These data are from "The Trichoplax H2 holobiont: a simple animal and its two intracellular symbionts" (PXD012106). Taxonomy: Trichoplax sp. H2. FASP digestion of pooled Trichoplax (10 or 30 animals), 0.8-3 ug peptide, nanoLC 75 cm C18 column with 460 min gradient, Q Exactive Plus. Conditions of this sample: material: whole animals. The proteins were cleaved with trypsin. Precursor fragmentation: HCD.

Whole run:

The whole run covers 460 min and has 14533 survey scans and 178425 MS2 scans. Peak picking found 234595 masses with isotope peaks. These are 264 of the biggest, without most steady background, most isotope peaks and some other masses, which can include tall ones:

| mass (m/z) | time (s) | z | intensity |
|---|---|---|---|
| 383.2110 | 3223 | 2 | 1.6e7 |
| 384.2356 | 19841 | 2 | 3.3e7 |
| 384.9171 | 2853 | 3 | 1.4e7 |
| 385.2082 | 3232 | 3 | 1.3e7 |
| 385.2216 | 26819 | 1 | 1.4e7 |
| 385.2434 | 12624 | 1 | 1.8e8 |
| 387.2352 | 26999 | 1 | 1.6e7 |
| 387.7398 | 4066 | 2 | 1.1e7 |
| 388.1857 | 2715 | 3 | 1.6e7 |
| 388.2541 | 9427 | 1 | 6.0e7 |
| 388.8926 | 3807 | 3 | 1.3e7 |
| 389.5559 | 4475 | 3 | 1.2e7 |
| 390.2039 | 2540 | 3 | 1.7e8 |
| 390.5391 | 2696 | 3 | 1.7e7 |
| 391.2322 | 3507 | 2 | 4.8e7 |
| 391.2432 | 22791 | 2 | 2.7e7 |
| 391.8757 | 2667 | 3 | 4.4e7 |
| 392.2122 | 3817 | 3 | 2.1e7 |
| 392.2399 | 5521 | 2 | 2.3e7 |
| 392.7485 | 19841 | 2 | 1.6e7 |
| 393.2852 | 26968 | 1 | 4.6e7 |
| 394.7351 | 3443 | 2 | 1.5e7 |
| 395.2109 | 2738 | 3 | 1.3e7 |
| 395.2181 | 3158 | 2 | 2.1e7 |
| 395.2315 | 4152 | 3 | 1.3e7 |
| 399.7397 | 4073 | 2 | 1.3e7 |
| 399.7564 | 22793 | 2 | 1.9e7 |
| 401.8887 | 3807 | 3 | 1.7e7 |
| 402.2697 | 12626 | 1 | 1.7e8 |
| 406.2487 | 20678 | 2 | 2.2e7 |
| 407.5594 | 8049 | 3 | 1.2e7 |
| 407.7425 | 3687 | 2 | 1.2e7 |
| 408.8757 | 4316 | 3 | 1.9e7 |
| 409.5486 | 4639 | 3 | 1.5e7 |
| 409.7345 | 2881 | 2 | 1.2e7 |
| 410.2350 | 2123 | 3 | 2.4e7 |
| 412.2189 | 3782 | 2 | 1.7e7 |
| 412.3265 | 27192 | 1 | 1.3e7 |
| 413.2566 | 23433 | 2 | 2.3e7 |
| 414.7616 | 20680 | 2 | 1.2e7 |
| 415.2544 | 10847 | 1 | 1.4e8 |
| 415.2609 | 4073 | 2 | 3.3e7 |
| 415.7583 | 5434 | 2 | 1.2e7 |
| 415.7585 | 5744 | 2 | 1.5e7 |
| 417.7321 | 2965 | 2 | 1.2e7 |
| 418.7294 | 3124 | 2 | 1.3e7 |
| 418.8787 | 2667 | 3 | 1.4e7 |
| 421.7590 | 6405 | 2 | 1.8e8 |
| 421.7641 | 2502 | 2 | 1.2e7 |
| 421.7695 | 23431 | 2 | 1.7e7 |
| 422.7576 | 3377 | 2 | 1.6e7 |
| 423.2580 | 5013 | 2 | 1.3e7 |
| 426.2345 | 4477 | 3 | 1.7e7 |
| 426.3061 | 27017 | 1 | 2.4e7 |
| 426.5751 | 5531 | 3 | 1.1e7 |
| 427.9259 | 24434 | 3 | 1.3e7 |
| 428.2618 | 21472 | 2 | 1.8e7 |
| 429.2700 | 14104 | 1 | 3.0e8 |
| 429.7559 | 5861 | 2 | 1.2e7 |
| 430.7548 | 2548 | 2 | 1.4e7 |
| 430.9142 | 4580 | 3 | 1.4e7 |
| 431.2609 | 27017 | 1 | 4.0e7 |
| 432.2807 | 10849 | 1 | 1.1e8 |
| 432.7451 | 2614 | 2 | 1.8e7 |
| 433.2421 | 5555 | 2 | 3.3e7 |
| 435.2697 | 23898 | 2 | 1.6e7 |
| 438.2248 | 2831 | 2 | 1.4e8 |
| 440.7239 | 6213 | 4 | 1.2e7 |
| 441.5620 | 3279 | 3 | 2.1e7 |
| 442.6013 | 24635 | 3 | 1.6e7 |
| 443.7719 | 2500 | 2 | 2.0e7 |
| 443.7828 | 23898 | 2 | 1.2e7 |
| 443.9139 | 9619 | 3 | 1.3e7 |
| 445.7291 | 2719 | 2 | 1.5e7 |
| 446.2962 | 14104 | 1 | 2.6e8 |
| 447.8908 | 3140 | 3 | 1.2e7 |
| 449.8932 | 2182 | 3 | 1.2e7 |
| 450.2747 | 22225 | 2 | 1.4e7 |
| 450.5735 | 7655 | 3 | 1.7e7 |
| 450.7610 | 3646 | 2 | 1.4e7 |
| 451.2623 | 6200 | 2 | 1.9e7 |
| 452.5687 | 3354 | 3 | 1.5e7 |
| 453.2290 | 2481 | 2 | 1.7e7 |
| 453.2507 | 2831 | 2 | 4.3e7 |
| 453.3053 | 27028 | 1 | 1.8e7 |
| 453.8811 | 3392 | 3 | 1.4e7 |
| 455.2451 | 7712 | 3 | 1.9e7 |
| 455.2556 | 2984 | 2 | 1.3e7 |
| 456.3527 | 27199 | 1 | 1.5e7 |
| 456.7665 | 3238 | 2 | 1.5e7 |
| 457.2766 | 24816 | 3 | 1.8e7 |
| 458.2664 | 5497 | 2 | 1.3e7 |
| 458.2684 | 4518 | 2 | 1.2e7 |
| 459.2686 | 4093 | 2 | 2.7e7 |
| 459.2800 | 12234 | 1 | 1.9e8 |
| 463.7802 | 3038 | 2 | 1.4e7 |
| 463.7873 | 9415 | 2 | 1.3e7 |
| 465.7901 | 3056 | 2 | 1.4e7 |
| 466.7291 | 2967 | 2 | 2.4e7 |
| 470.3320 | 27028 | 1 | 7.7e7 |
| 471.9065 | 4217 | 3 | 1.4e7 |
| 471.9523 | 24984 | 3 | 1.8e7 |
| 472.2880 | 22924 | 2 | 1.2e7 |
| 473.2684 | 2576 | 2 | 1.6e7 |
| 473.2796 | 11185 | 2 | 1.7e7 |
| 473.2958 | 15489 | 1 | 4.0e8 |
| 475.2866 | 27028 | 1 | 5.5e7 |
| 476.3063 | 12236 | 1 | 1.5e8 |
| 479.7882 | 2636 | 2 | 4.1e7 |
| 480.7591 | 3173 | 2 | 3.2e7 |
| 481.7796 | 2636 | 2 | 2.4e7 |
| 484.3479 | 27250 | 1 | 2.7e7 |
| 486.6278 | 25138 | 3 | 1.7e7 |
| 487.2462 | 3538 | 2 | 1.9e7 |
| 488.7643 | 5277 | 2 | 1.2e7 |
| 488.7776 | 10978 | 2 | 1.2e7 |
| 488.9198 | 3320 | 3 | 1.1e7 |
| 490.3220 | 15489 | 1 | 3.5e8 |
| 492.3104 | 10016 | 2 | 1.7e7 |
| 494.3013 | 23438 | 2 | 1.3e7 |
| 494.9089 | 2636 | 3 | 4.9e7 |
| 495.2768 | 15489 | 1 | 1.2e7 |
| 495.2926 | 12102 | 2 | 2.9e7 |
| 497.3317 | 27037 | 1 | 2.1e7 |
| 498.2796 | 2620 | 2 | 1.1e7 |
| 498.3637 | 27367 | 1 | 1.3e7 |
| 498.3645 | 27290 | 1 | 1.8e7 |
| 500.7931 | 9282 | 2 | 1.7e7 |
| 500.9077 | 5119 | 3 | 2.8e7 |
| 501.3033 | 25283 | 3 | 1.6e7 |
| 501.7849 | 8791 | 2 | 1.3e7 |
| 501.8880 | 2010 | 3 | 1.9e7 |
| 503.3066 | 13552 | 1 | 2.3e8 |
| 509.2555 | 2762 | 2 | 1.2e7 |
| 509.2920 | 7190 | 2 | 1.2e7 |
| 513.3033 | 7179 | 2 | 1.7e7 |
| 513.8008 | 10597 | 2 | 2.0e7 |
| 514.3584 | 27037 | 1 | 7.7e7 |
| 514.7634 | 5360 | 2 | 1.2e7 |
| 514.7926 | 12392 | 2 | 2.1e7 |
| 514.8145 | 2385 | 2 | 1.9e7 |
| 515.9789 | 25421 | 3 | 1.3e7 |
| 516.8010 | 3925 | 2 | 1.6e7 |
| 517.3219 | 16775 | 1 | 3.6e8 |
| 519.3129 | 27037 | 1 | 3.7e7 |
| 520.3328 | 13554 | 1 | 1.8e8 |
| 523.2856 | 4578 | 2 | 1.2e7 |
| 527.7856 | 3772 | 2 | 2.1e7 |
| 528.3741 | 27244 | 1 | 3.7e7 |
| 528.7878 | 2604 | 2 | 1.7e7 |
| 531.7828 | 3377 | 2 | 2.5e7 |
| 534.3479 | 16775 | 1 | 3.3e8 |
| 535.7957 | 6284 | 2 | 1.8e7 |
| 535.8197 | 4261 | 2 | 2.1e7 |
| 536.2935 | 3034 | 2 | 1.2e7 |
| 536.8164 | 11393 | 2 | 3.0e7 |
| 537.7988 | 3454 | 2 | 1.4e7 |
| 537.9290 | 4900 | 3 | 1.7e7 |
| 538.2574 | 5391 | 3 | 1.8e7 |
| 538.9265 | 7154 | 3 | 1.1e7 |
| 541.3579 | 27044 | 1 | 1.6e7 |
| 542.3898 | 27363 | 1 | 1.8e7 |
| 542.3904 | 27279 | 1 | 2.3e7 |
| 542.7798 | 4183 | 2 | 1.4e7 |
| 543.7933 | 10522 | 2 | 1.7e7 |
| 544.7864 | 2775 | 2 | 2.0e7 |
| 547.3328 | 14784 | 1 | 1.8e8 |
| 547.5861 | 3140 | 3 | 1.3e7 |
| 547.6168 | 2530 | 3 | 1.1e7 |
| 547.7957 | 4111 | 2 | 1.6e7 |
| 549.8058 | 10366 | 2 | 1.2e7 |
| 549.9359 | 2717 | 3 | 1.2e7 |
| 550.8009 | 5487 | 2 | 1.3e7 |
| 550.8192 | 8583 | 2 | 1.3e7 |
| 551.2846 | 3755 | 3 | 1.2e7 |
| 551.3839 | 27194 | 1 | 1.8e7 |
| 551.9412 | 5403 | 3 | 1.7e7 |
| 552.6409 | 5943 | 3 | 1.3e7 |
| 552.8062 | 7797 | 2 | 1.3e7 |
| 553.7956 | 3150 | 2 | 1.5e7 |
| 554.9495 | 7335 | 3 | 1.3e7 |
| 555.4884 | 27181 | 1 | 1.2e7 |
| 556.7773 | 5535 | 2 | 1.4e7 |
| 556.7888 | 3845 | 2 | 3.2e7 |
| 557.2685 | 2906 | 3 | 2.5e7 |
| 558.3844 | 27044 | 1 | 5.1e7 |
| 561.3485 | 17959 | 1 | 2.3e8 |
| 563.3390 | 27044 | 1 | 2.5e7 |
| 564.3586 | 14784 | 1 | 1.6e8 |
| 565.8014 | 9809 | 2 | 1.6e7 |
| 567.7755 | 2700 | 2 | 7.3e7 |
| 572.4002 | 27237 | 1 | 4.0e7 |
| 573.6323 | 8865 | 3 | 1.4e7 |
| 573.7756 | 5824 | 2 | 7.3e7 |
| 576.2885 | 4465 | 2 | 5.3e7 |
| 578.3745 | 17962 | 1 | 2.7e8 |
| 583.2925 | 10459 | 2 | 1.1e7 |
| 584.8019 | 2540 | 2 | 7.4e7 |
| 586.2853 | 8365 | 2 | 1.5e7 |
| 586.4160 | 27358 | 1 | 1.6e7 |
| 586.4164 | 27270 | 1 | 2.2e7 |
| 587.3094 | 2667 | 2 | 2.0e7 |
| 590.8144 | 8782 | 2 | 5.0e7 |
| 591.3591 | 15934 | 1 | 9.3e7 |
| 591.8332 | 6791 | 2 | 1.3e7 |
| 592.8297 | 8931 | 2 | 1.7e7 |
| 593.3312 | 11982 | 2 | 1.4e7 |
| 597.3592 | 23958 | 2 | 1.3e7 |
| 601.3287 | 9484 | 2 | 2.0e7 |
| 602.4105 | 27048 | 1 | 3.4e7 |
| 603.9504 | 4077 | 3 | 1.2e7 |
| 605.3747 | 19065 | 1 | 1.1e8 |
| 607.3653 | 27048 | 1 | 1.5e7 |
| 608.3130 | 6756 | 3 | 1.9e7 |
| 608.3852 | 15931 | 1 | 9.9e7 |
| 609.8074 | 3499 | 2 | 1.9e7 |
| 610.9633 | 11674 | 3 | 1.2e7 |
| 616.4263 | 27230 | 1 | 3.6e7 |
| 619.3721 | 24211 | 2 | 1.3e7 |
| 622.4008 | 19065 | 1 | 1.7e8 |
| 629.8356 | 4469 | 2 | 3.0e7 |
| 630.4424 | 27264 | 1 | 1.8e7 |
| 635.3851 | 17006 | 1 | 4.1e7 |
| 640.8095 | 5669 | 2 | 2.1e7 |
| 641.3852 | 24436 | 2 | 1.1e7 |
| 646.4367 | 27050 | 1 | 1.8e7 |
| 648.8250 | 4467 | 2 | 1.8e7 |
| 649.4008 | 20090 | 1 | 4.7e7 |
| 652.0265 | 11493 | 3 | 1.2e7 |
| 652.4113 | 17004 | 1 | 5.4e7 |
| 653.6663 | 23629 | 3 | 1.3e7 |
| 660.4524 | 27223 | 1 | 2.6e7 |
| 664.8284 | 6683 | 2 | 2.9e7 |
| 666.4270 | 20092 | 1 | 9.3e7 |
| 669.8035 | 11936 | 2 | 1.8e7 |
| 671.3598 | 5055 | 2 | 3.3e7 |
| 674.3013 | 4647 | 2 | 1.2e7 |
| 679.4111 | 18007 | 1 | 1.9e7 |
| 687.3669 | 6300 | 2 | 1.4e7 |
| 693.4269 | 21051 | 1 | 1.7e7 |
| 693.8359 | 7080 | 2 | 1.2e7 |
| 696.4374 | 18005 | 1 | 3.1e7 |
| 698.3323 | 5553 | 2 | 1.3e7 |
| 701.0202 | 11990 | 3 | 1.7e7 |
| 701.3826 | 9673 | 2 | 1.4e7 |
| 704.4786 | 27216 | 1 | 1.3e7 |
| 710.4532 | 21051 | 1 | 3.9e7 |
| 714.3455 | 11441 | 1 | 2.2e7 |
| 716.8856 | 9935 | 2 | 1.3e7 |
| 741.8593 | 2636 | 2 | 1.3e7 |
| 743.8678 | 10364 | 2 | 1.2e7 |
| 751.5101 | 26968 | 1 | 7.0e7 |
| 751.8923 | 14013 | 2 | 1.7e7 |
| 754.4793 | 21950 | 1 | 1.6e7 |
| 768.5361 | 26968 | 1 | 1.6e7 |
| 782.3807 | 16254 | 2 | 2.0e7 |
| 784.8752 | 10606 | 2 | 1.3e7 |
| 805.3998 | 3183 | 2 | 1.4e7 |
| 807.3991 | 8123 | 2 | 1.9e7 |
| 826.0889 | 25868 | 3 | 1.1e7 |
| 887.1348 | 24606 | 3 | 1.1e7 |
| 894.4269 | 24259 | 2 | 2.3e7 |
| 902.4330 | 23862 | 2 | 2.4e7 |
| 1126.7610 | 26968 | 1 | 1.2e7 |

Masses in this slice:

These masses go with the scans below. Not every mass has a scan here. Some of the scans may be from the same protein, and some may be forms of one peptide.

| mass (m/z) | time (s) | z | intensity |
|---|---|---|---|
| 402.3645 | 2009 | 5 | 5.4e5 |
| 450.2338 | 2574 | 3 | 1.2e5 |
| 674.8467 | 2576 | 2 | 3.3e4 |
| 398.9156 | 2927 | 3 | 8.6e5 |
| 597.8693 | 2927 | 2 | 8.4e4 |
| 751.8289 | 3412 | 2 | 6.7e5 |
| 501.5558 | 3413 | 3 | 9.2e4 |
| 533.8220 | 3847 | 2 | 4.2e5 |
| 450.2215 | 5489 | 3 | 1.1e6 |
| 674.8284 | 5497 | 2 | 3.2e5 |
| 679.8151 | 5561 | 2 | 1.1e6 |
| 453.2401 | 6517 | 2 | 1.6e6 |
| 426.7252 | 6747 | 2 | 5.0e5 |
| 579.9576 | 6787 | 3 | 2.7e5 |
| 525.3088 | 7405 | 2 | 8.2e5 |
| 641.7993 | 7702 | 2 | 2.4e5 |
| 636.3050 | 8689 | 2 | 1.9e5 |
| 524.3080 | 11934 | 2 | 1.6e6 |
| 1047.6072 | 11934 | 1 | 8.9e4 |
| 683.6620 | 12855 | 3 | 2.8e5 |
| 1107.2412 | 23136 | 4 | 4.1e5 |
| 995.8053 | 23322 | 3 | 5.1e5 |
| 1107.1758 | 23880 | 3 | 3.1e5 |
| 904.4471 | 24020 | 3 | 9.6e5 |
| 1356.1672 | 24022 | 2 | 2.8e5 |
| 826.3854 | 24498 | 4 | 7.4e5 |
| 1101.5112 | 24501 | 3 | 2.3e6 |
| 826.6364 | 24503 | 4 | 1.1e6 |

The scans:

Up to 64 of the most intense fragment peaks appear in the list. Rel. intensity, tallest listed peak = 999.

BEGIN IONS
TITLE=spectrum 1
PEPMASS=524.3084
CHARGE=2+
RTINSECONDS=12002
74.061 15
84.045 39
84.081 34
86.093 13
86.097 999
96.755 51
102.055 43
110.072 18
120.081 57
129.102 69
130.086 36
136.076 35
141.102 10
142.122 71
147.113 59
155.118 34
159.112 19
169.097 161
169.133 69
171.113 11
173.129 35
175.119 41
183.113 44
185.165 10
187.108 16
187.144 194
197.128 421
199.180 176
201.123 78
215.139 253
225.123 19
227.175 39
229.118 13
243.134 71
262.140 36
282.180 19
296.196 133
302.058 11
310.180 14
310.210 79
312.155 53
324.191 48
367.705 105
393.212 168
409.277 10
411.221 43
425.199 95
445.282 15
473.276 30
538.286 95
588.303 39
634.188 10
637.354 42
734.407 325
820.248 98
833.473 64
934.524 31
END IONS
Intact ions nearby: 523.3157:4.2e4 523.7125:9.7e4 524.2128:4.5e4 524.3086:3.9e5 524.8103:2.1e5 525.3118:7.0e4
Sequences that fit: {"ITVPVLYDK": 0.99}
Source protein: GST C-terminal domain-containing protein (TRIADDRAFT_25481, B3RX27, Trichoplax adhaerens)
Peaks accounted for:
ion	m/z
y1	147.113
y2	262.140
y3	425.199
y4	538.286
y5	637.354
y6	734.407
y6^2+	367.705
y7	833.473
y8	934.524
b2	215.139
y1-H2O	129.102
y1-NH3	130.086
y5-H2O^2+	310.180
b2-H2O	197.128
b3-H2O	296.196
a2	187.144
int TV-CO	173.129
int TV-H2O	183.113
int TV	201.123
int PVL	310.210
int VPVL	409.277
int PVLY	473.276
int PVLYD	588.303
imm. T	74.061
imm. K-NH3	84.081
imm. L/I	86.097
imm. Y	136.076

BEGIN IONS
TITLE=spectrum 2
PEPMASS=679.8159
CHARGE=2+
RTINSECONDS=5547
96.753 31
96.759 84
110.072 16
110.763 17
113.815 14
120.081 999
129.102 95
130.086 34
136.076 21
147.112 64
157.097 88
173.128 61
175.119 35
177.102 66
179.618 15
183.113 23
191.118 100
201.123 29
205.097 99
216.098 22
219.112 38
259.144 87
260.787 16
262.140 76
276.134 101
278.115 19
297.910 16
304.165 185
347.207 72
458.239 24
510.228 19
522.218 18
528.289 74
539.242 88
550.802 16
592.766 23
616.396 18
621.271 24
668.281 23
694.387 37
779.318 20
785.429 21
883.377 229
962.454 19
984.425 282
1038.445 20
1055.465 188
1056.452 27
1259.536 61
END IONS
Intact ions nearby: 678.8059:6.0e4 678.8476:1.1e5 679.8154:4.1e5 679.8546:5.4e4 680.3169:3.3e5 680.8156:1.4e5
Sequences that fit: {"VGFATSQENYDK": 0.99}
Source protein: GST C-terminal domain-containing protein (TRIADDRAFT_25481, B3RX27, Trichoplax adhaerens)
Peaks accounted for:
ion	m/z
y1	147.112
y2	262.140
y4	539.242
y5	668.281
y7	883.377
y8	984.425
y9	1055.465
y11	1259.536
b2	157.097
b3	304.165
y1-NH3	130.086
y4-NH3	522.218
y6-NH3	779.318
y9-NH3	1038.445
y10-H2O^2+	592.766
y11-H2O^2+	621.271
b5-H2O	458.239
a2	129.102
int GF-CO	177.102
int FA-CO	191.118
int GF	205.097
int SQ	216.098
int FA	219.112
int GFA	276.134
int NY	278.115
imm. F	120.081
imm. Y	136.076

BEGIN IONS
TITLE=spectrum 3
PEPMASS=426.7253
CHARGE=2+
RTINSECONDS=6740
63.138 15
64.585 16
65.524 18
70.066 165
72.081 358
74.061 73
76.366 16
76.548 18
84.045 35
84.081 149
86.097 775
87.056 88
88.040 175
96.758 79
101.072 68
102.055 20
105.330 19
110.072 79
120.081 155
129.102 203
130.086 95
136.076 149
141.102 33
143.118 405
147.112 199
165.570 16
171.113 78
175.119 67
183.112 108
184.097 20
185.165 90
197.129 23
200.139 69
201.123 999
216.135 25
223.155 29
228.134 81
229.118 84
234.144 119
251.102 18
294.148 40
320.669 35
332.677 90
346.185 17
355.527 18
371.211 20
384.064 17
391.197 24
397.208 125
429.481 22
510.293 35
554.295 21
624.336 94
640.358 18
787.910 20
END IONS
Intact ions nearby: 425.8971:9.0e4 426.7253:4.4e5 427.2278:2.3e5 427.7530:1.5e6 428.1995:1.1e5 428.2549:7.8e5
Sequences that fit: {"DLNLYSK": 0.85}
Source protein: GST C-terminal domain-containing protein (TRIADDRAFT_25481, B3RX27, Trichoplax adhaerens)
Peaks accounted for:
ion	m/z
y1	147.112
y2	234.144
y3	397.208
y4	510.293
y5	624.336
b2	229.118
y1-H2O	129.102
y1-NH3	130.086
y2-H2O	216.135
a1	88.040
a2	201.123
int LN-CO	200.139
int LN	228.134
int YS	251.102
int NLY	391.197
imm. K-NH3	84.081
imm. L/I	86.097
imm. N	87.056
imm. Y	136.076

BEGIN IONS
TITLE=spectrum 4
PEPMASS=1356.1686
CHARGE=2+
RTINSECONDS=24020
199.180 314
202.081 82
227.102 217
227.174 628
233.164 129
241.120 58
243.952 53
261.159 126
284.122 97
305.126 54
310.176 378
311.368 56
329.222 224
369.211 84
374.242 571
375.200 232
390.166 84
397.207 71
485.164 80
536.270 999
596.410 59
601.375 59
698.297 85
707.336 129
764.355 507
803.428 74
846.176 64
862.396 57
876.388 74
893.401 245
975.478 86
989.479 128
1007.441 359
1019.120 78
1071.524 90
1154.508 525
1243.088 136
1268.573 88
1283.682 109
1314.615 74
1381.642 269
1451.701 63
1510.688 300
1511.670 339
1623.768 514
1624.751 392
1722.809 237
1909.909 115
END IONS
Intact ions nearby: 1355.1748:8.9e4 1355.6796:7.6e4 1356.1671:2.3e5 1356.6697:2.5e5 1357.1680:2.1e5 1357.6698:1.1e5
Sequences that fit: {"ILFLNSDGEVLENIFNEGGNPEYK": 0.99}
Source protein: Thioredoxin domain-containing protein 12 (TRIADDRAFT_59397, B3S4Y8, Trichoplax adhaerens)
Peaks accounted for:
ion	m/z
y2	310.176
y4	536.270
y6	707.336
y7	764.355
y8	893.401
y9	1007.441
y10	1154.508
y12	1381.642
y13	1510.688
y14	1623.768
y15	1722.809
y22^2+	1243.088
b2	227.174
b3	374.242
b5	601.375
b7	803.428
b9	989.479
b10-NH3	1071.524
a2	199.180
int NS	202.081
int PE	227.102
int LF-CO	233.164
int LF	261.159
int FLN	375.200
int PEY	390.166

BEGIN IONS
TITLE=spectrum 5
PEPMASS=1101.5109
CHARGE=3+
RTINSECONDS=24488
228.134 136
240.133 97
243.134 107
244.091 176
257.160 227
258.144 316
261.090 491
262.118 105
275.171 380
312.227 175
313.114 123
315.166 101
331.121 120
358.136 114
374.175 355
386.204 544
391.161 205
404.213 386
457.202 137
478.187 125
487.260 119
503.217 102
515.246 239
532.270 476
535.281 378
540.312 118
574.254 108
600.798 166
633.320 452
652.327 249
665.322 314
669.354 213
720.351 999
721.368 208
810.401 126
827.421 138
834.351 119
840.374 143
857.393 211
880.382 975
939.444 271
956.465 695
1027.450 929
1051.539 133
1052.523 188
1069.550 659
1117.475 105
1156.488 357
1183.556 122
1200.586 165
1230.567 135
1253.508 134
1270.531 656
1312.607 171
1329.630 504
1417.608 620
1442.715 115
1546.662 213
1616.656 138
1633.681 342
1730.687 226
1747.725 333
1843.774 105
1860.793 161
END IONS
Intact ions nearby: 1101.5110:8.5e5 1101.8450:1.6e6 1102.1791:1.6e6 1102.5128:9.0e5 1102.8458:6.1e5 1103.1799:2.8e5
Sequences that fit: {"VIVNNESAEIMEILNSEFNEFC(cam)STQEQK": 0.99}
Source protein: GST C-terminal domain-containing protein (TRIADDRAFT_25481, B3RX27, Trichoplax adhaerens)
Peaks accounted for:
ion	m/z
y2	275.171
y3	404.213
y4	532.270
y5	633.320
y6	720.351
y7	880.382
y8	1027.450
y9	1156.488
y10	1270.531
y11	1417.608
y12	1546.662
y13	1633.681
y14	1747.725
y15	1860.793
y18^2+	1117.475
b3	312.227
b5	540.312
b6	669.354
b8	827.421
b9	956.465
b10	1069.550
b11	1200.586
b12	1329.630
b13	1442.715
y2-H2O	257.160
y2-NH3	258.144
y3-H2O	386.204
y4-NH3	515.246
y10-NH3	1253.508
y13-NH3	1616.656
y14-NH3	1730.687
y15-NH3	1843.774
b6-NH3	652.327
b8-NH3	810.401
b9-NH3	939.444
b10-H2O	1051.539
b10-NH3	1052.523
b11-NH3	1183.556
b12-NH3	1312.607
int LN	228.134
int EI	243.134
int NE	244.091
int ME	261.090
int FN	262.118
int LNS	315.166
int NNE	358.136
int EIM	374.175
int EFN	391.161
int VNNE	457.202
int IMEI	487.260
int EIME	503.217

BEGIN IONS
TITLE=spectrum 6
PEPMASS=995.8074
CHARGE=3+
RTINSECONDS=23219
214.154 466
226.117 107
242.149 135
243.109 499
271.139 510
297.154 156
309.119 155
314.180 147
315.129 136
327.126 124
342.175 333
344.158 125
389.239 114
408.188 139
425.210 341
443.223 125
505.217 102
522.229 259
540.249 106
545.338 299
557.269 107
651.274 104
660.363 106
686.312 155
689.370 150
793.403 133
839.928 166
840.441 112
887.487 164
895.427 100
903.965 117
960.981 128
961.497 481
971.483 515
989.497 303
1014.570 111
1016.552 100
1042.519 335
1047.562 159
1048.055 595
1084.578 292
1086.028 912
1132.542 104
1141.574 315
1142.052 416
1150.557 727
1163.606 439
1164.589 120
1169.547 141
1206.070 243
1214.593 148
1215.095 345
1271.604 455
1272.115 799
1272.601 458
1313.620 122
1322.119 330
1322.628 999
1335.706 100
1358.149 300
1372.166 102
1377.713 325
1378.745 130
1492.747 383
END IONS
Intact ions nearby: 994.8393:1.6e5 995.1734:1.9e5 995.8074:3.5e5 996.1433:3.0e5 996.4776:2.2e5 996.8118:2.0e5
Sequences that fit: {"VGNATDQESYNQSVDTLFENLDRLEK": 0.99}
Source protein: a variant or close relative of GST C-terminal domain-containing protein (TRIADDRAFT_25481, B3RX27, Trichoplax adhaerens)
Peaks accounted for:
ion	m/z
y3	389.239
y4	545.338
y5	660.363
y7	887.487
y8	1016.552
y9	1163.606
y11	1377.713
y11^2+	689.370
y12	1492.747
y14^2+	839.928
y15^2+	903.965
y16^2+	960.981
y17^2+	1042.519
y18^2+	1086.028
y19^2+	1150.557
y20^2+	1214.593
y21^2+	1272.115
y22^2+	1322.628
y23^2+	1358.149
b3	271.139
b4	342.175
b5	443.223
b7	686.312
y19-NH3^2+	1142.052
y20-NH3^2+	1206.070
y22-H2O^2+	1313.620
b5-H2O	425.210
b6-H2O	540.249
a4	314.180
int NQ	243.109
int GNAT	344.158
y20^2+ iso1	1215.095

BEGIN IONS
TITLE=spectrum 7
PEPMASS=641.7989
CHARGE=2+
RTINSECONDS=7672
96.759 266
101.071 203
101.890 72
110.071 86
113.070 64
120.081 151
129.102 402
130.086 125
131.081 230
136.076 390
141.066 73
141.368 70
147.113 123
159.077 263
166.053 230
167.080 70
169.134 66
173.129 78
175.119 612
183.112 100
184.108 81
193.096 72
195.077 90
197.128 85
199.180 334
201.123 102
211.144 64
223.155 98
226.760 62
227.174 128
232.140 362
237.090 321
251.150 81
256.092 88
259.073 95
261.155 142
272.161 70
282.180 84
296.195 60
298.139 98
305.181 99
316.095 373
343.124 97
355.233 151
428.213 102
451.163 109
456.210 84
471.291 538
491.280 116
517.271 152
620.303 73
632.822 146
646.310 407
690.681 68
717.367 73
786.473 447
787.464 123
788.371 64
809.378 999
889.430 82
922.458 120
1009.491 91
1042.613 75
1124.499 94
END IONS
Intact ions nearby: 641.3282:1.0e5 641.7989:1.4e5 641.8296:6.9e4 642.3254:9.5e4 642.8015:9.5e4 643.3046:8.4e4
Sequences that fit: {"ASDSLYENLDR": 0.99}
Source protein: GST C-terminal domain-containing protein (TRIADDRAFT_25481, B3RX27, Trichoplax adhaerens)
Peaks accounted for:
ion	m/z
y1	175.119
y4	517.271
y5	646.310
y6	809.378
y7	922.458
y8	1009.491
b2	159.077
b2-H2O	141.066
b3-H2O	256.092
b4-H2O	343.124
b5-H2O	456.210
a2	131.081
imm. Y	136.076

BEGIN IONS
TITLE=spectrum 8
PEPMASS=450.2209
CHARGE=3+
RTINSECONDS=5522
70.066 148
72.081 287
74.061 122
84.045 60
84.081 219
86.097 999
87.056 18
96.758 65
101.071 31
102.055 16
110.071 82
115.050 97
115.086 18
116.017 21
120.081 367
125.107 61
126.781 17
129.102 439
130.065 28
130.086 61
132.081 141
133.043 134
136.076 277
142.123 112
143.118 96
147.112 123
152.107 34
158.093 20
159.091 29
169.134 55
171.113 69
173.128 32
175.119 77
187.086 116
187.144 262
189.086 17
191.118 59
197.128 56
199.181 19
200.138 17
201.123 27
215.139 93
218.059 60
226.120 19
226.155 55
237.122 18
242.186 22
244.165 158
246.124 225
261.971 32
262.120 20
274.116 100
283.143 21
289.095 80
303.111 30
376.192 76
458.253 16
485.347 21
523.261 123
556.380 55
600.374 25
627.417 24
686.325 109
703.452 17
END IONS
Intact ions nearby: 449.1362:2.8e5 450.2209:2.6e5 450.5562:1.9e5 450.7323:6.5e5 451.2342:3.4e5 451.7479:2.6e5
Sequences that fit: {"SWC(cam)GAC(cam)AALKPK": 0.99}
Source protein: Thioredoxin domain-containing protein 12 (TRIADDRAFT_59397, B3S4Y8, Trichoplax adhaerens)
Peaks accounted for:
ion	m/z
y1	147.112
y1^2+	74.061
y2	244.165
y4	485.347
y5	556.380
y6	627.417
y9^2+	458.253
b2	274.116
y1-H2O	129.102
y1-NH3	130.086
y2-H2O	226.155
a2	246.124
int C(cam)GA	289.095
int AC(cam)A	303.111
imm. P	70.066
imm. K-NH3	84.081
imm. L/I	86.097
imm. C(cam)	133.043
imm. W	159.091

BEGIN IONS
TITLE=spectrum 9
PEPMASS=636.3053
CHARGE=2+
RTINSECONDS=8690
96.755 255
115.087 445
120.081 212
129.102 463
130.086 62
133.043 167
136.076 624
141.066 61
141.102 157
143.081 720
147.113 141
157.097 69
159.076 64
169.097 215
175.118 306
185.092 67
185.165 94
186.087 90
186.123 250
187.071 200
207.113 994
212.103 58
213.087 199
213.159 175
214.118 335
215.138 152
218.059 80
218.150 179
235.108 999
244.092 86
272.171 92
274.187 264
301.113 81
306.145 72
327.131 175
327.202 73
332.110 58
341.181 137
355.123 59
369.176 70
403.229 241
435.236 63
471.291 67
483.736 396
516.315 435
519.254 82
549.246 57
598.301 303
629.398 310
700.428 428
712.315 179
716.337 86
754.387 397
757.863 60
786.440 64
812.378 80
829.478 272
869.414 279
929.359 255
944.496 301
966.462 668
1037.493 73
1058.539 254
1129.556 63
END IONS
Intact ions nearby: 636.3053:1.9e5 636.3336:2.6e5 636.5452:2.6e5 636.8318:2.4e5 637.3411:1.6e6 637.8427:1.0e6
Sequences that fit: {"AYAPDGVYYPR": 0.99}
Source protein: Thioredoxin domain-containing protein 12 (TRIADDRAFT_59397, B3S4Y8, Trichoplax adhaerens)
Peaks accounted for:
ion	m/z
y1	175.118
y2	272.171
y3	435.236
y4	598.301
y6	754.387
y7	869.414
y8	966.462
y8^2+	483.736
y9	1037.493
y9^2+	519.254
b2	235.108
b3	306.145
a2	207.113
int PDGV	369.176
imm. Y	136.076

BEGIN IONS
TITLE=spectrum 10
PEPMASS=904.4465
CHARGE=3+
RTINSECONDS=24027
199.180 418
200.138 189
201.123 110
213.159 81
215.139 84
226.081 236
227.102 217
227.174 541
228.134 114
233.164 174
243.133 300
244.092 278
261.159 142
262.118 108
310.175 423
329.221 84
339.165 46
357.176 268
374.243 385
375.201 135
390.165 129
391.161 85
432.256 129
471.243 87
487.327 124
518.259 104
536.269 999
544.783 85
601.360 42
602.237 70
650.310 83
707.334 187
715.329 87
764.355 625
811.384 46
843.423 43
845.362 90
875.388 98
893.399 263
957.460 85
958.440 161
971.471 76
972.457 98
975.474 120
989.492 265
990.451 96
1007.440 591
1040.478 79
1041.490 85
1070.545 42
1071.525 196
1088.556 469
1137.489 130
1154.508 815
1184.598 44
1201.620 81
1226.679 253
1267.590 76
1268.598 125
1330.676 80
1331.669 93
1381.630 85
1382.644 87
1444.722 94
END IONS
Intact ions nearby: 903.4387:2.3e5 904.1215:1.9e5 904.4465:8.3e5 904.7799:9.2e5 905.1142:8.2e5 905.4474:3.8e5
Same neutral mass as scan 4, in a different charge state and at about the same time. Recurring here: scan 4's y2, y4, y6, y7, y8, y9, y10 and y12.
Sequences that fit: {"ILFLNSDGEVLENIFNEGGNPEYK": 0.99}
Source protein: Thioredoxin domain-containing protein 12 (TRIADDRAFT_59397, B3S4Y8, Trichoplax adhaerens)
Peaks accounted for:
ion	m/z
y2	310.175
y4	536.269
y5	650.310
y6	707.334
y7	764.355
y8	893.399
y9	1007.440
y10	1154.508
y11	1267.590
y12	1381.630
b2	227.174
b3	374.243
b4	487.327
b9	989.492
b10	1088.556
b12	1330.676
b13	1444.722
y4-H2O	518.259
y8-H2O	875.388
y10-NH3	1137.489
b8-NH3	843.423
b9-H2O	971.471
b9-NH3	972.457
b10-H2O	1070.545
b10-NH3	1071.525
a2	199.180
int LN-CO	200.138
int VL	213.159
int LE-CO	215.139
int EN-H2O	226.081
int PE	227.102
int LN	228.134
int LF-CO	233.164
int LE	243.133
int EN	244.092
int LF	261.159
int FN	262.118
int LEN-H2O	339.165
int LEN	357.176
int FLN	375.201
int PEY	390.165
int FNE	391.161
int EVLE	471.243
b12 iso1	1331.669
y12 iso1	1382.644

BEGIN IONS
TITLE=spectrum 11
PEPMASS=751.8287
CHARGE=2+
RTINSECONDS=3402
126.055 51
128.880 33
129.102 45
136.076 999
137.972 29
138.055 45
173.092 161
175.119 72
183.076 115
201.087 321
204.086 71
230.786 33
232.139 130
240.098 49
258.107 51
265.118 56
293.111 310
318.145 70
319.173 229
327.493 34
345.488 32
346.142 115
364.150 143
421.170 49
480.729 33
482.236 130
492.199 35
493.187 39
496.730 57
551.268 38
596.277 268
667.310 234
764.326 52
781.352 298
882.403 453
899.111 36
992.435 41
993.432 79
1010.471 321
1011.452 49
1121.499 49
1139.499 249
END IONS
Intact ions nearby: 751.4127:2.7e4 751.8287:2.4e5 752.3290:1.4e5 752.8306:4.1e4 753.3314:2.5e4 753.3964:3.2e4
Sequences that fit: {"EAYEQTNANYSGR": 0.99}
Source protein: a variant or close relative of GST C-terminal domain-containing protein (TRIADDRAFT_25481, B3RX27, Trichoplax adhaerens)
Peaks accounted for:
ion	m/z
y1	175.119
y2	232.139
y3	319.173
y4	482.236
y5	596.277
y6	667.310
y7	781.352
y8	882.403
y9	1010.471
y10	1139.499
b2	201.087
b3	364.150
b4	493.187
y7-NH3	764.326
y9-NH3	993.432
y9-H2O^2+	496.730
y10-H2O	1121.499
b2-H2O	183.076
b3-H2O	346.142
a2	173.092
int EQ-H2O	240.098
int EQ	258.107
int YE-CO	265.118
int YE	293.111
int YEQ	421.170
imm. Y	136.076

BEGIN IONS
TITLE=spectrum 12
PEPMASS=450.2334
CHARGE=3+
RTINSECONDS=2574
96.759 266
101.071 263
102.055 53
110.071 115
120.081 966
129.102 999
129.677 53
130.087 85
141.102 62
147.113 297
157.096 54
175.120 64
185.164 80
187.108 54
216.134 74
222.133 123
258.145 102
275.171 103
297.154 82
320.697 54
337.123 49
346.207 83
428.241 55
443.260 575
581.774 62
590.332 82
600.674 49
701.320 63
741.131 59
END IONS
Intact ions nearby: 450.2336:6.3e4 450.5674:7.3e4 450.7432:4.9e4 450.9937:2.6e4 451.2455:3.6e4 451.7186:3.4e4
Sequences that fit: {"VSKDGSGQFPAQK": 0.99}
Source protein: GST C-terminal domain-containing protein (TRIADDRAFT_25481, B3RX27, Trichoplax adhaerens)
Peaks accounted for:
ion	m/z
y1	147.113
y2	275.171
y3	346.207
y4	443.260
y4^2+	222.133
y5	590.332
b2	187.108
y1-H2O	129.102
y1-NH3	130.087
y2-NH3	258.145
int SK	216.134
int PAQ	297.154
imm. Q	101.071
imm. F	120.081

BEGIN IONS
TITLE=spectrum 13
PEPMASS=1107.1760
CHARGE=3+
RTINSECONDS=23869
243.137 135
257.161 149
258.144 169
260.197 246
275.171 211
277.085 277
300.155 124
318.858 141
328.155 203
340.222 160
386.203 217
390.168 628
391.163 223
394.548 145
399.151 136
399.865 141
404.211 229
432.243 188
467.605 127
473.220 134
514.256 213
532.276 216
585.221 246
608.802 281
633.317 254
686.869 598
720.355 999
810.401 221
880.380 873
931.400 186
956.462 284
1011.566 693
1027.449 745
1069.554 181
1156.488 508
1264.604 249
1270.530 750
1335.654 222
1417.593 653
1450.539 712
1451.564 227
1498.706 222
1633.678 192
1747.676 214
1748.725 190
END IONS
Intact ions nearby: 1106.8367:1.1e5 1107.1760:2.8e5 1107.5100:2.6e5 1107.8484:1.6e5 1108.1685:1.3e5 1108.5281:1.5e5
Sequences that fit: {"VIVNNESAEIM(ox)EILNSEFNEFC(cam)STQEQK at M+1": 0.75, "VIVNNESAEIM(ox)EILN(deam)SEFNEFC(cam)STQEQK": 0.10}
Either deamidation, or the instrument picked a heavier isotope.
Source protein: GST C-terminal domain-containing protein (TRIADDRAFT_25481, B3RX27, Trichoplax adhaerens)
Peaks accounted for, assuming the first:
ion	m/z
y2	275.171
y3	404.211
y4	532.276
y5	633.317
y6	720.355
y7	880.380
y8	1027.449
y9	1156.488
y10	1270.530
y11	1417.593
y13	1633.678
b9	956.462
b10	1069.554
y2-H2O	257.161
y2-NH3	258.144
y3-H2O	386.203
y4-H2O	514.256
b8-NH3	810.401
int M(ox)E	277.085
int EIM(ox)	390.168

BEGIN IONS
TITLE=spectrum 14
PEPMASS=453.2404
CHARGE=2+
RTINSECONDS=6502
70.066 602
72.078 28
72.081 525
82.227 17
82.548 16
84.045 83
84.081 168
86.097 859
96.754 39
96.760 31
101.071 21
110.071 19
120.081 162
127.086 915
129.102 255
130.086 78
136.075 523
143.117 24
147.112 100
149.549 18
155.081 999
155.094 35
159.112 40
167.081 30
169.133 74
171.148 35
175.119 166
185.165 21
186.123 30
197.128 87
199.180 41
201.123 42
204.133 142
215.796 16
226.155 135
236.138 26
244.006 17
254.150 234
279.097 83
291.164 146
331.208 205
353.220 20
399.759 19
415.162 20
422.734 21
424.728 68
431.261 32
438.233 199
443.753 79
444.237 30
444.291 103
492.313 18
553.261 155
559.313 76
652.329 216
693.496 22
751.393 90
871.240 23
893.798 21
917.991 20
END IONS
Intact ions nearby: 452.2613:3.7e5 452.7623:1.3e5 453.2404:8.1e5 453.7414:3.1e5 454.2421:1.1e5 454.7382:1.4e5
Sequences that fit: {"GPVVDFSGK": 0.99}
Source protein: GST C-terminal domain-containing protein (TRIADDRAFT_25481, B3RX27, Trichoplax adhaerens)
Peaks accounted for:
ion	m/z
y1	147.112
y2	204.133
y3	291.164
y4	438.233
y5	553.261
y6	652.329
y7	751.393
y8^2+	424.728
b2	155.081
b3	254.150
b4	353.220
y1-H2O	129.102
y1-NH3	130.086
y2-H2O	186.123
b3-H2O	236.138
a2	127.086
a3	226.155
parent-H2O^2+	444.237
int PV-CO	169.133
int PV	197.128
imm. P	70.066
imm. V	72.081
imm. K-NH3	84.081
imm. F	120.081

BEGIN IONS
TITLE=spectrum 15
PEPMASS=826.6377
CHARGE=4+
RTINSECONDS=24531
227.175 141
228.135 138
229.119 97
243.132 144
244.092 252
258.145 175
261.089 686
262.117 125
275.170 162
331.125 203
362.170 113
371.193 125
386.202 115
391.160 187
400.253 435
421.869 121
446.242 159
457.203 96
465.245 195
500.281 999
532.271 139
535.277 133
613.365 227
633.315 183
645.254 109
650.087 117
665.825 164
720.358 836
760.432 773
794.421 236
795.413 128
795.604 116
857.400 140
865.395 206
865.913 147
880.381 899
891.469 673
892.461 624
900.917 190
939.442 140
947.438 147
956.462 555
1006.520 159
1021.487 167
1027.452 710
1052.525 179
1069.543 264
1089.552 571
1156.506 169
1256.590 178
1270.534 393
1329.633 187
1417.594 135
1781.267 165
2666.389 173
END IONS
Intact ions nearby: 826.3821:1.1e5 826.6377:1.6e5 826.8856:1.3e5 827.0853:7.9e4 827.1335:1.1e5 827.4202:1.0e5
Sequences that fit: {"VIVNNESAEIMEILNSEFNEFC(cam)STQEQK at M+1": 0.90}
Source protein: GST C-terminal domain-containing protein (TRIADDRAFT_25481, B3RX27, Trichoplax adhaerens)
Peaks accounted for:
ion	m/z
y2	275.170
y4	532.271
y5	633.315
y6	720.358
y7	880.381
y8	1027.452
y9	1156.506
y10	1270.534
y11	1417.594
b9	956.462
b10	1069.543
b12	1329.633
y2-NH3	258.145
y3-H2O	386.202
b9-NH3	939.442
b10-NH3	1052.525
int NES	331.125
int EFN	391.160
int VNNE	457.203

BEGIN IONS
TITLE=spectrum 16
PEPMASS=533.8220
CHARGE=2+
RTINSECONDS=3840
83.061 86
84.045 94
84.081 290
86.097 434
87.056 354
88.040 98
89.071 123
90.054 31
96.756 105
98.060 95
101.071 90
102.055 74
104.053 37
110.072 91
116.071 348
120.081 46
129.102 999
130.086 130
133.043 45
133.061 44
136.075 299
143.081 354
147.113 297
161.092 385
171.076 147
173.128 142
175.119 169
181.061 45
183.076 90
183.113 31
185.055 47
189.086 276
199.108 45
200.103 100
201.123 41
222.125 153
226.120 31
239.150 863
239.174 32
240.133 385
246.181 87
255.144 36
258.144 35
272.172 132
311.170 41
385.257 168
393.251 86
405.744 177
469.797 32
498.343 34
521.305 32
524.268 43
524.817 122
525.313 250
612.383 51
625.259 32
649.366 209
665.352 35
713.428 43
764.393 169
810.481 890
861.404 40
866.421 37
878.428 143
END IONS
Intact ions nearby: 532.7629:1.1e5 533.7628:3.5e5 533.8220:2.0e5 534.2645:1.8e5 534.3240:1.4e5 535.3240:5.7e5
Sequences that fit: {"QKPTNILPR": 0.99}
Source protein: GST C-terminal domain-containing protein (TRIADDRAFT_25481, B3RX27, Trichoplax adhaerens)
Peaks accounted for:
ion	m/z
y1	175.119
y2	272.172
y3	385.257
y4	498.343
y5	612.383
y6	713.428
y7	810.481
y7^2+	405.744
y8^2+	469.797
y2-NH3	255.144
b2-H2O	239.150
b2-NH3	240.133
b6-NH3	665.352
a1	101.071
parent-H2O^2+	524.817
parent-NH3^2+	525.313
imm. Q-NH3	84.045
imm. K-NH3	84.081
imm. L/I	86.097
imm. N	87.056

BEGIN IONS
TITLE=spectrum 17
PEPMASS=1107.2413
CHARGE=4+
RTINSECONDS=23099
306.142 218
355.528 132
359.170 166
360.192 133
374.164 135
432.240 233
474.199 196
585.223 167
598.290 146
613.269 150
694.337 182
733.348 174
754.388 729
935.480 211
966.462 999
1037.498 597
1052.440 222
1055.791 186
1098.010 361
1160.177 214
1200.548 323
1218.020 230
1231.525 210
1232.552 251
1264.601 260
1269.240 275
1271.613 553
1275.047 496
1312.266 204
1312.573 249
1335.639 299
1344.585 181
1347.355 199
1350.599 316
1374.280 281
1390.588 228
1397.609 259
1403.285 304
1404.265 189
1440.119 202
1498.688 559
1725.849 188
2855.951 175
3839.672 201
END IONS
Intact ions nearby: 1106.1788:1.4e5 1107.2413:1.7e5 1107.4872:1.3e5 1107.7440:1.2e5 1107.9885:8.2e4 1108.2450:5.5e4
Sequences that fit: {"FASANEISELSNHFVMVNSEDDDETEDKAYAPDGVYYPR at M+1": 0.85}
Source protein: Thioredoxin domain-containing protein 12 (TRIADDRAFT_59397, B3S4Y8, Trichoplax adhaerens)
Peaks accounted for:
ion	m/z
y4	598.290
y6	754.388
y8	966.462
y9	1037.498
y10	1200.548
y11	1271.613
y18^2+	1052.440
y21^2+	1218.020
y22^2+	1275.047
y32^3+	1231.525
y33^3+	1269.240
y34^3+	1312.266
b3	306.142
b7	733.348
b4-H2O	359.170
b5-NH3	474.199

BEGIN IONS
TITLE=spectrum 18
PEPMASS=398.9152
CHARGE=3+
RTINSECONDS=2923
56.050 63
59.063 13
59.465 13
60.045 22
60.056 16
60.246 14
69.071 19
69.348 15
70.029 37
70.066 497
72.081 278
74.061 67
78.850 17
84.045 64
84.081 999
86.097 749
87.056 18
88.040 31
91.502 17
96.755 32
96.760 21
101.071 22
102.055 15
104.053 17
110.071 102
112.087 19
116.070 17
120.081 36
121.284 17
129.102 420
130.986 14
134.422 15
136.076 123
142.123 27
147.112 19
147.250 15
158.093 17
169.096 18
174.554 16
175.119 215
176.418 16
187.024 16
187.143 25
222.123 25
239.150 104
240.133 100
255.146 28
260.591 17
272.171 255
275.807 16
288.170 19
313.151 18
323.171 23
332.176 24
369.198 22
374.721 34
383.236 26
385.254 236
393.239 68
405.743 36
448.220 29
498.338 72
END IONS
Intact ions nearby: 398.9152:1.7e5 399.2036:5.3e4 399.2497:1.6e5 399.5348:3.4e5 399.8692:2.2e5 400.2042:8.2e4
Against scan 16, the neutral mass is about 128.09 Da heavier. Recurring here: that scan's y1, y2 and y4.
Sequences that fit: {"KQKPTNILPR": 0.99}
Source protein: GST C-terminal domain-containing protein (TRIADDRAFT_25481, B3RX27, Trichoplax adhaerens)
Peaks accounted for:
ion	m/z
y1	175.119
y2	272.171
y4	498.338
b3	385.254
b7^2+	405.743
y1-NH3	158.093
y2-NH3	255.146
b2-H2O	239.150
b2-NH3	240.133
parent-NH3^3+	393.239
int PTN	313.151
imm. P	70.066
imm. T	74.061
imm. Q-NH3	84.045
imm. K-NH3	84.081
imm. L/I	86.097
imm. N	87.056
imm. Q	101.071
imm. R-NH3	112.087

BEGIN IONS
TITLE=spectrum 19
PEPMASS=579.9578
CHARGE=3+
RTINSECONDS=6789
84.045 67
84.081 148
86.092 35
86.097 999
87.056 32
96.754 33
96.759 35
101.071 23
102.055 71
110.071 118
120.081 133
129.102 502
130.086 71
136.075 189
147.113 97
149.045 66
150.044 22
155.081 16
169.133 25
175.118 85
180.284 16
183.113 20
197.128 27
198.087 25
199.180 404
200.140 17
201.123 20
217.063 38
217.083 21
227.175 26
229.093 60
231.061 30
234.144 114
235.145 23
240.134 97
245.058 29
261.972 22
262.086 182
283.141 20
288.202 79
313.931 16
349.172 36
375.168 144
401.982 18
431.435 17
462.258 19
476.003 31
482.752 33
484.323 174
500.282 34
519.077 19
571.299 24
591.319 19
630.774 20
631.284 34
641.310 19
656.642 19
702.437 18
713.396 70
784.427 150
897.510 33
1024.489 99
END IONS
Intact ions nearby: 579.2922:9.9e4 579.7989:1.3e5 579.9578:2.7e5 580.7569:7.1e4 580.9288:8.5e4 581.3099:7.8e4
Sequences that fit: {"LIDDEKPNYSTIDSK": 0.98}
Source protein: Amino acid transporter transmembrane domain-containing protein (TRIADDRAFT_58062, B3S2K9, Trichoplax adhaerens)
Peaks accounted for:
ion	m/z
y1	147.113
y2	234.144
y3	349.172
y4	462.258
y9	1024.489
y11^2+	641.310
b2	227.175
y1-H2O	129.102
y1-NH3	130.086
a2	199.180
int DD	231.061
int PNY	375.168
imm. E-H2O	84.045
imm. K-NH3	84.081
imm. L/I	86.097
imm. N	87.056
imm. E	102.055
imm. Y	136.075
y2 iso1	235.145

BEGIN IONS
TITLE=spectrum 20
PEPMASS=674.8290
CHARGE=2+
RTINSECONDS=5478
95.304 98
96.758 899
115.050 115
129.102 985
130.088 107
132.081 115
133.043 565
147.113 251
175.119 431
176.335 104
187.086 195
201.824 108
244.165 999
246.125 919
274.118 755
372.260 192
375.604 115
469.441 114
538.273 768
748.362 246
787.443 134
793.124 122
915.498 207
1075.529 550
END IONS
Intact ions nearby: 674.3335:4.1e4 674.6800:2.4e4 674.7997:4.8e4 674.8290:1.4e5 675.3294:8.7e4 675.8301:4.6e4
The same neutral mass as scan 8, at another charge. The peaks in common include that scan's b2, y1 and y2.
Sequences that fit: {"SWC(cam)GAC(cam)AALKPK": 0.99}
Source protein: Thioredoxin domain-containing protein 12 (TRIADDRAFT_59397, B3S4Y8, Trichoplax adhaerens)
Peaks accounted for:
ion	m/z
y1	147.113
y2	244.165
y3	372.260
y7	787.443
y9	915.498
y10	1075.529
y10^2+	538.273
b2	274.118
y1-H2O	129.102
y1-NH3	130.088
a2	246.125
imm. C(cam)	133.043

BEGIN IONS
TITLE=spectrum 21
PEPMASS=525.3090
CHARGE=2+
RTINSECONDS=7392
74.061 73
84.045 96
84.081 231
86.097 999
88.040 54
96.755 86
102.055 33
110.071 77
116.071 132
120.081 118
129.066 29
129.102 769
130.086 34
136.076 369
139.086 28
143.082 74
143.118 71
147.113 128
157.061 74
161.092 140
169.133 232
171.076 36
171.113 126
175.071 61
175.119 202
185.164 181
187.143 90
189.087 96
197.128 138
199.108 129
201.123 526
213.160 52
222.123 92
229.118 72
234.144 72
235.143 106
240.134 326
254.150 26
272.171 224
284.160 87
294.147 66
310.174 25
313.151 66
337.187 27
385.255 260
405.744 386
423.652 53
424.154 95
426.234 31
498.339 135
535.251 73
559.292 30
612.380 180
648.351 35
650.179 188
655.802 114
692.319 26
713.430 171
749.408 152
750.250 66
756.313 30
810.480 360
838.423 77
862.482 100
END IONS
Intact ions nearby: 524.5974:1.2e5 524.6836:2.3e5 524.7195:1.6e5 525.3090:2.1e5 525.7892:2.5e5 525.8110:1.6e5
Compared with scan 16, this peptide measures about 17.03 Da lighter. Shared peaks include scan 16's y1, y2, y3, y4, y5, y6, y7 and y7^2+.
Sequences that fit: {"(pyro)-QKPTNILPR": 0.99}
Source protein: GST C-terminal domain-containing protein (TRIADDRAFT_25481, B3RX27, Trichoplax adhaerens)
Peaks accounted for:
ion	m/z
y1	175.119
y2	272.171
y3	385.255
y4	498.339
y5	612.380
y6	713.430
y7	810.480
y7^2+	405.744
b2	240.134
b3	337.187
b2-H2O	222.123
b5-NH3	535.251
a1	84.045
int PTN	313.151
int PTNI	426.234
imm. T	74.061
imm. K-NH3	84.081
imm. L/I	86.097

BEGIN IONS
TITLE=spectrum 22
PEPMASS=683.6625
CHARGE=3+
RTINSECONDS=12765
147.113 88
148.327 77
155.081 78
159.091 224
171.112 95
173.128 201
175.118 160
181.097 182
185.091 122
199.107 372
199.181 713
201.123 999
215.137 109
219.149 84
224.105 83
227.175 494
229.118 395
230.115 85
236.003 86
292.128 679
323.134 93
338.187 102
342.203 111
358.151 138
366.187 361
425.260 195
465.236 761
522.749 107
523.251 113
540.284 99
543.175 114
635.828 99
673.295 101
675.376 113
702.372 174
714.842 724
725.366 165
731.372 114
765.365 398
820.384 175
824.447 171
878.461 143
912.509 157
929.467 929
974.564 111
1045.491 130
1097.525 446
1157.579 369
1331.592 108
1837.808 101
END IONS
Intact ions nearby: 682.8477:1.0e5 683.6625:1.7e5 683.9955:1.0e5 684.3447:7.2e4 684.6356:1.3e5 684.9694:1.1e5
Sequences that fit: {"DLYQTPSFGDTVNADHIR": 0.99}
Source protein: GST C-terminal domain-containing protein (TRIADDRAFT_25481, B3RX27, Trichoplax adhaerens)
Peaks accounted for:
ion	m/z
y1	175.118
y3	425.260
y4	540.284
y6	725.366
y7	824.447
y10	1097.525
y13^2+	714.842
y14^2+	765.365
b2	229.118
y15-H2O^2+	820.384
a2	201.123
int SFG	292.128

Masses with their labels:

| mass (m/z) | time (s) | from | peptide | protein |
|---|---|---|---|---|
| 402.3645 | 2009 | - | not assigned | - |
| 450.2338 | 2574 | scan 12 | VSKDGSGQFPAQK | GST C-terminal domain-containing protein (B3RX27) |
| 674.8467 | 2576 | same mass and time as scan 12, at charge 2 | VSKDGSGQFPAQK | GST C-terminal domain-containing protein (B3RX27) |
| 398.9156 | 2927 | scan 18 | KQKPTNILPR | GST C-terminal domain-containing protein (B3RX27) |
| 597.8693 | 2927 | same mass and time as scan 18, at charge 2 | KQKPTNILPR | GST C-terminal domain-containing protein (B3RX27) |
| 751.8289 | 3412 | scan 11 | EAYEQTNANYSGR | a variant or close relative of GST C-terminal domain-containing protein (B3RX27) |
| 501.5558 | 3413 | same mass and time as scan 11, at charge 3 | EAYEQTNANYSGR | a variant or close relative of GST C-terminal domain-containing protein (B3RX27) |
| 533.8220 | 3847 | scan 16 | QKPTNILPR | GST C-terminal domain-containing protein (B3RX27) |
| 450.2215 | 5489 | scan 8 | SWC(cam)GAC(cam)AALKPK | Thioredoxin domain-containing protein 12 (B3S4Y8) |
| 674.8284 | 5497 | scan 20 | SWC(cam)GAC(cam)AALKPK | Thioredoxin domain-containing protein 12 (B3S4Y8) |
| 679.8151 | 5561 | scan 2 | VGFATSQENYDK | GST C-terminal domain-containing protein (B3RX27) |
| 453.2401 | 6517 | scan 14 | GPVVDFSGK | GST C-terminal domain-containing protein (B3RX27) |
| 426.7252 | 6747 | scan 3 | DLNLYSK | GST C-terminal domain-containing protein (B3RX27) |
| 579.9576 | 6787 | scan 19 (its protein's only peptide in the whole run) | LIDDEKPNYSTIDSK | Amino acid transporter transmembrane domain-containing protein (B3S2K9) (rests on one peptide) |
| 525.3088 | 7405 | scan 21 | (pyro)-QKPTNILPR | GST C-terminal domain-containing protein (B3RX27) |
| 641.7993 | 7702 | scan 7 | ASDSLYENLDR | GST C-terminal domain-containing protein (B3RX27) |
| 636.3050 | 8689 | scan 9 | AYAPDGVYYPR | Thioredoxin domain-containing protein 12 (B3S4Y8) |
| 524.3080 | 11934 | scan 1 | ITVPVLYDK | GST C-terminal domain-containing protein (B3RX27) |
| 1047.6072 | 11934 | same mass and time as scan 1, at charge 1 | ITVPVLYDK | GST C-terminal domain-containing protein (B3RX27) |
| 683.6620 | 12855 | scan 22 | DLYQTPSFGDTVNADHIR | GST C-terminal domain-containing protein (B3RX27) |
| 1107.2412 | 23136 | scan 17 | FASANEISELSNHFVMVNSEDDDETEDKAYAPDGVYYPR at M+1 | Thioredoxin domain-containing protein 12 (B3S4Y8) |
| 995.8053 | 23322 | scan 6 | VGNATDQESYNQSVDTLFENLDRLEK | a variant or close relative of GST C-terminal domain-containing protein (B3RX27) |
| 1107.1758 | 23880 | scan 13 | VIVNNESAEIM(ox)EILNSEFNEFC(cam)STQEQK at M+1 (uncertain) | GST C-terminal domain-containing protein (B3RX27) |
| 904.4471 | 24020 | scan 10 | ILFLNSDGEVLENIFNEGGNPEYK | Thioredoxin domain-containing protein 12 (B3S4Y8) |
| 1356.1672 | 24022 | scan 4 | ILFLNSDGEVLENIFNEGGNPEYK | Thioredoxin domain-containing protein 12 (B3S4Y8) |
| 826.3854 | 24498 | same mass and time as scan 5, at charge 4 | VIVNNESAEIMEILNSEFNEFC(cam)STQEQK | GST C-terminal domain-containing protein (B3RX27) |
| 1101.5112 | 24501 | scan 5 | VIVNNESAEIMEILNSEFNEFC(cam)STQEQK | GST C-terminal domain-containing protein (B3RX27) |
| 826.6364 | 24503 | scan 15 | VIVNNESAEIMEILNSEFNEFC(cam)STQEQK at M+1 | GST C-terminal domain-containing protein (B3RX27) |

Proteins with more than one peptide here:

- Scans 1, 2, 3, 5, 6, 7, 11, 12, 13, 14, 15, 16, 18, 21 and 22: 12 peptides of GST C-terminal domain-containing protein (TRIADDRAFT_25481, B3RX27, Trichoplax adhaerens) or of its close relatives.
- Scans 4, 8, 9, 10, 17 and 20: 4 peptides of Thioredoxin domain-containing protein 12 (TRIADDRAFT_59397, B3S4Y8, Trichoplax adhaerens). These scans cover residues 21-95 of its 107 residues.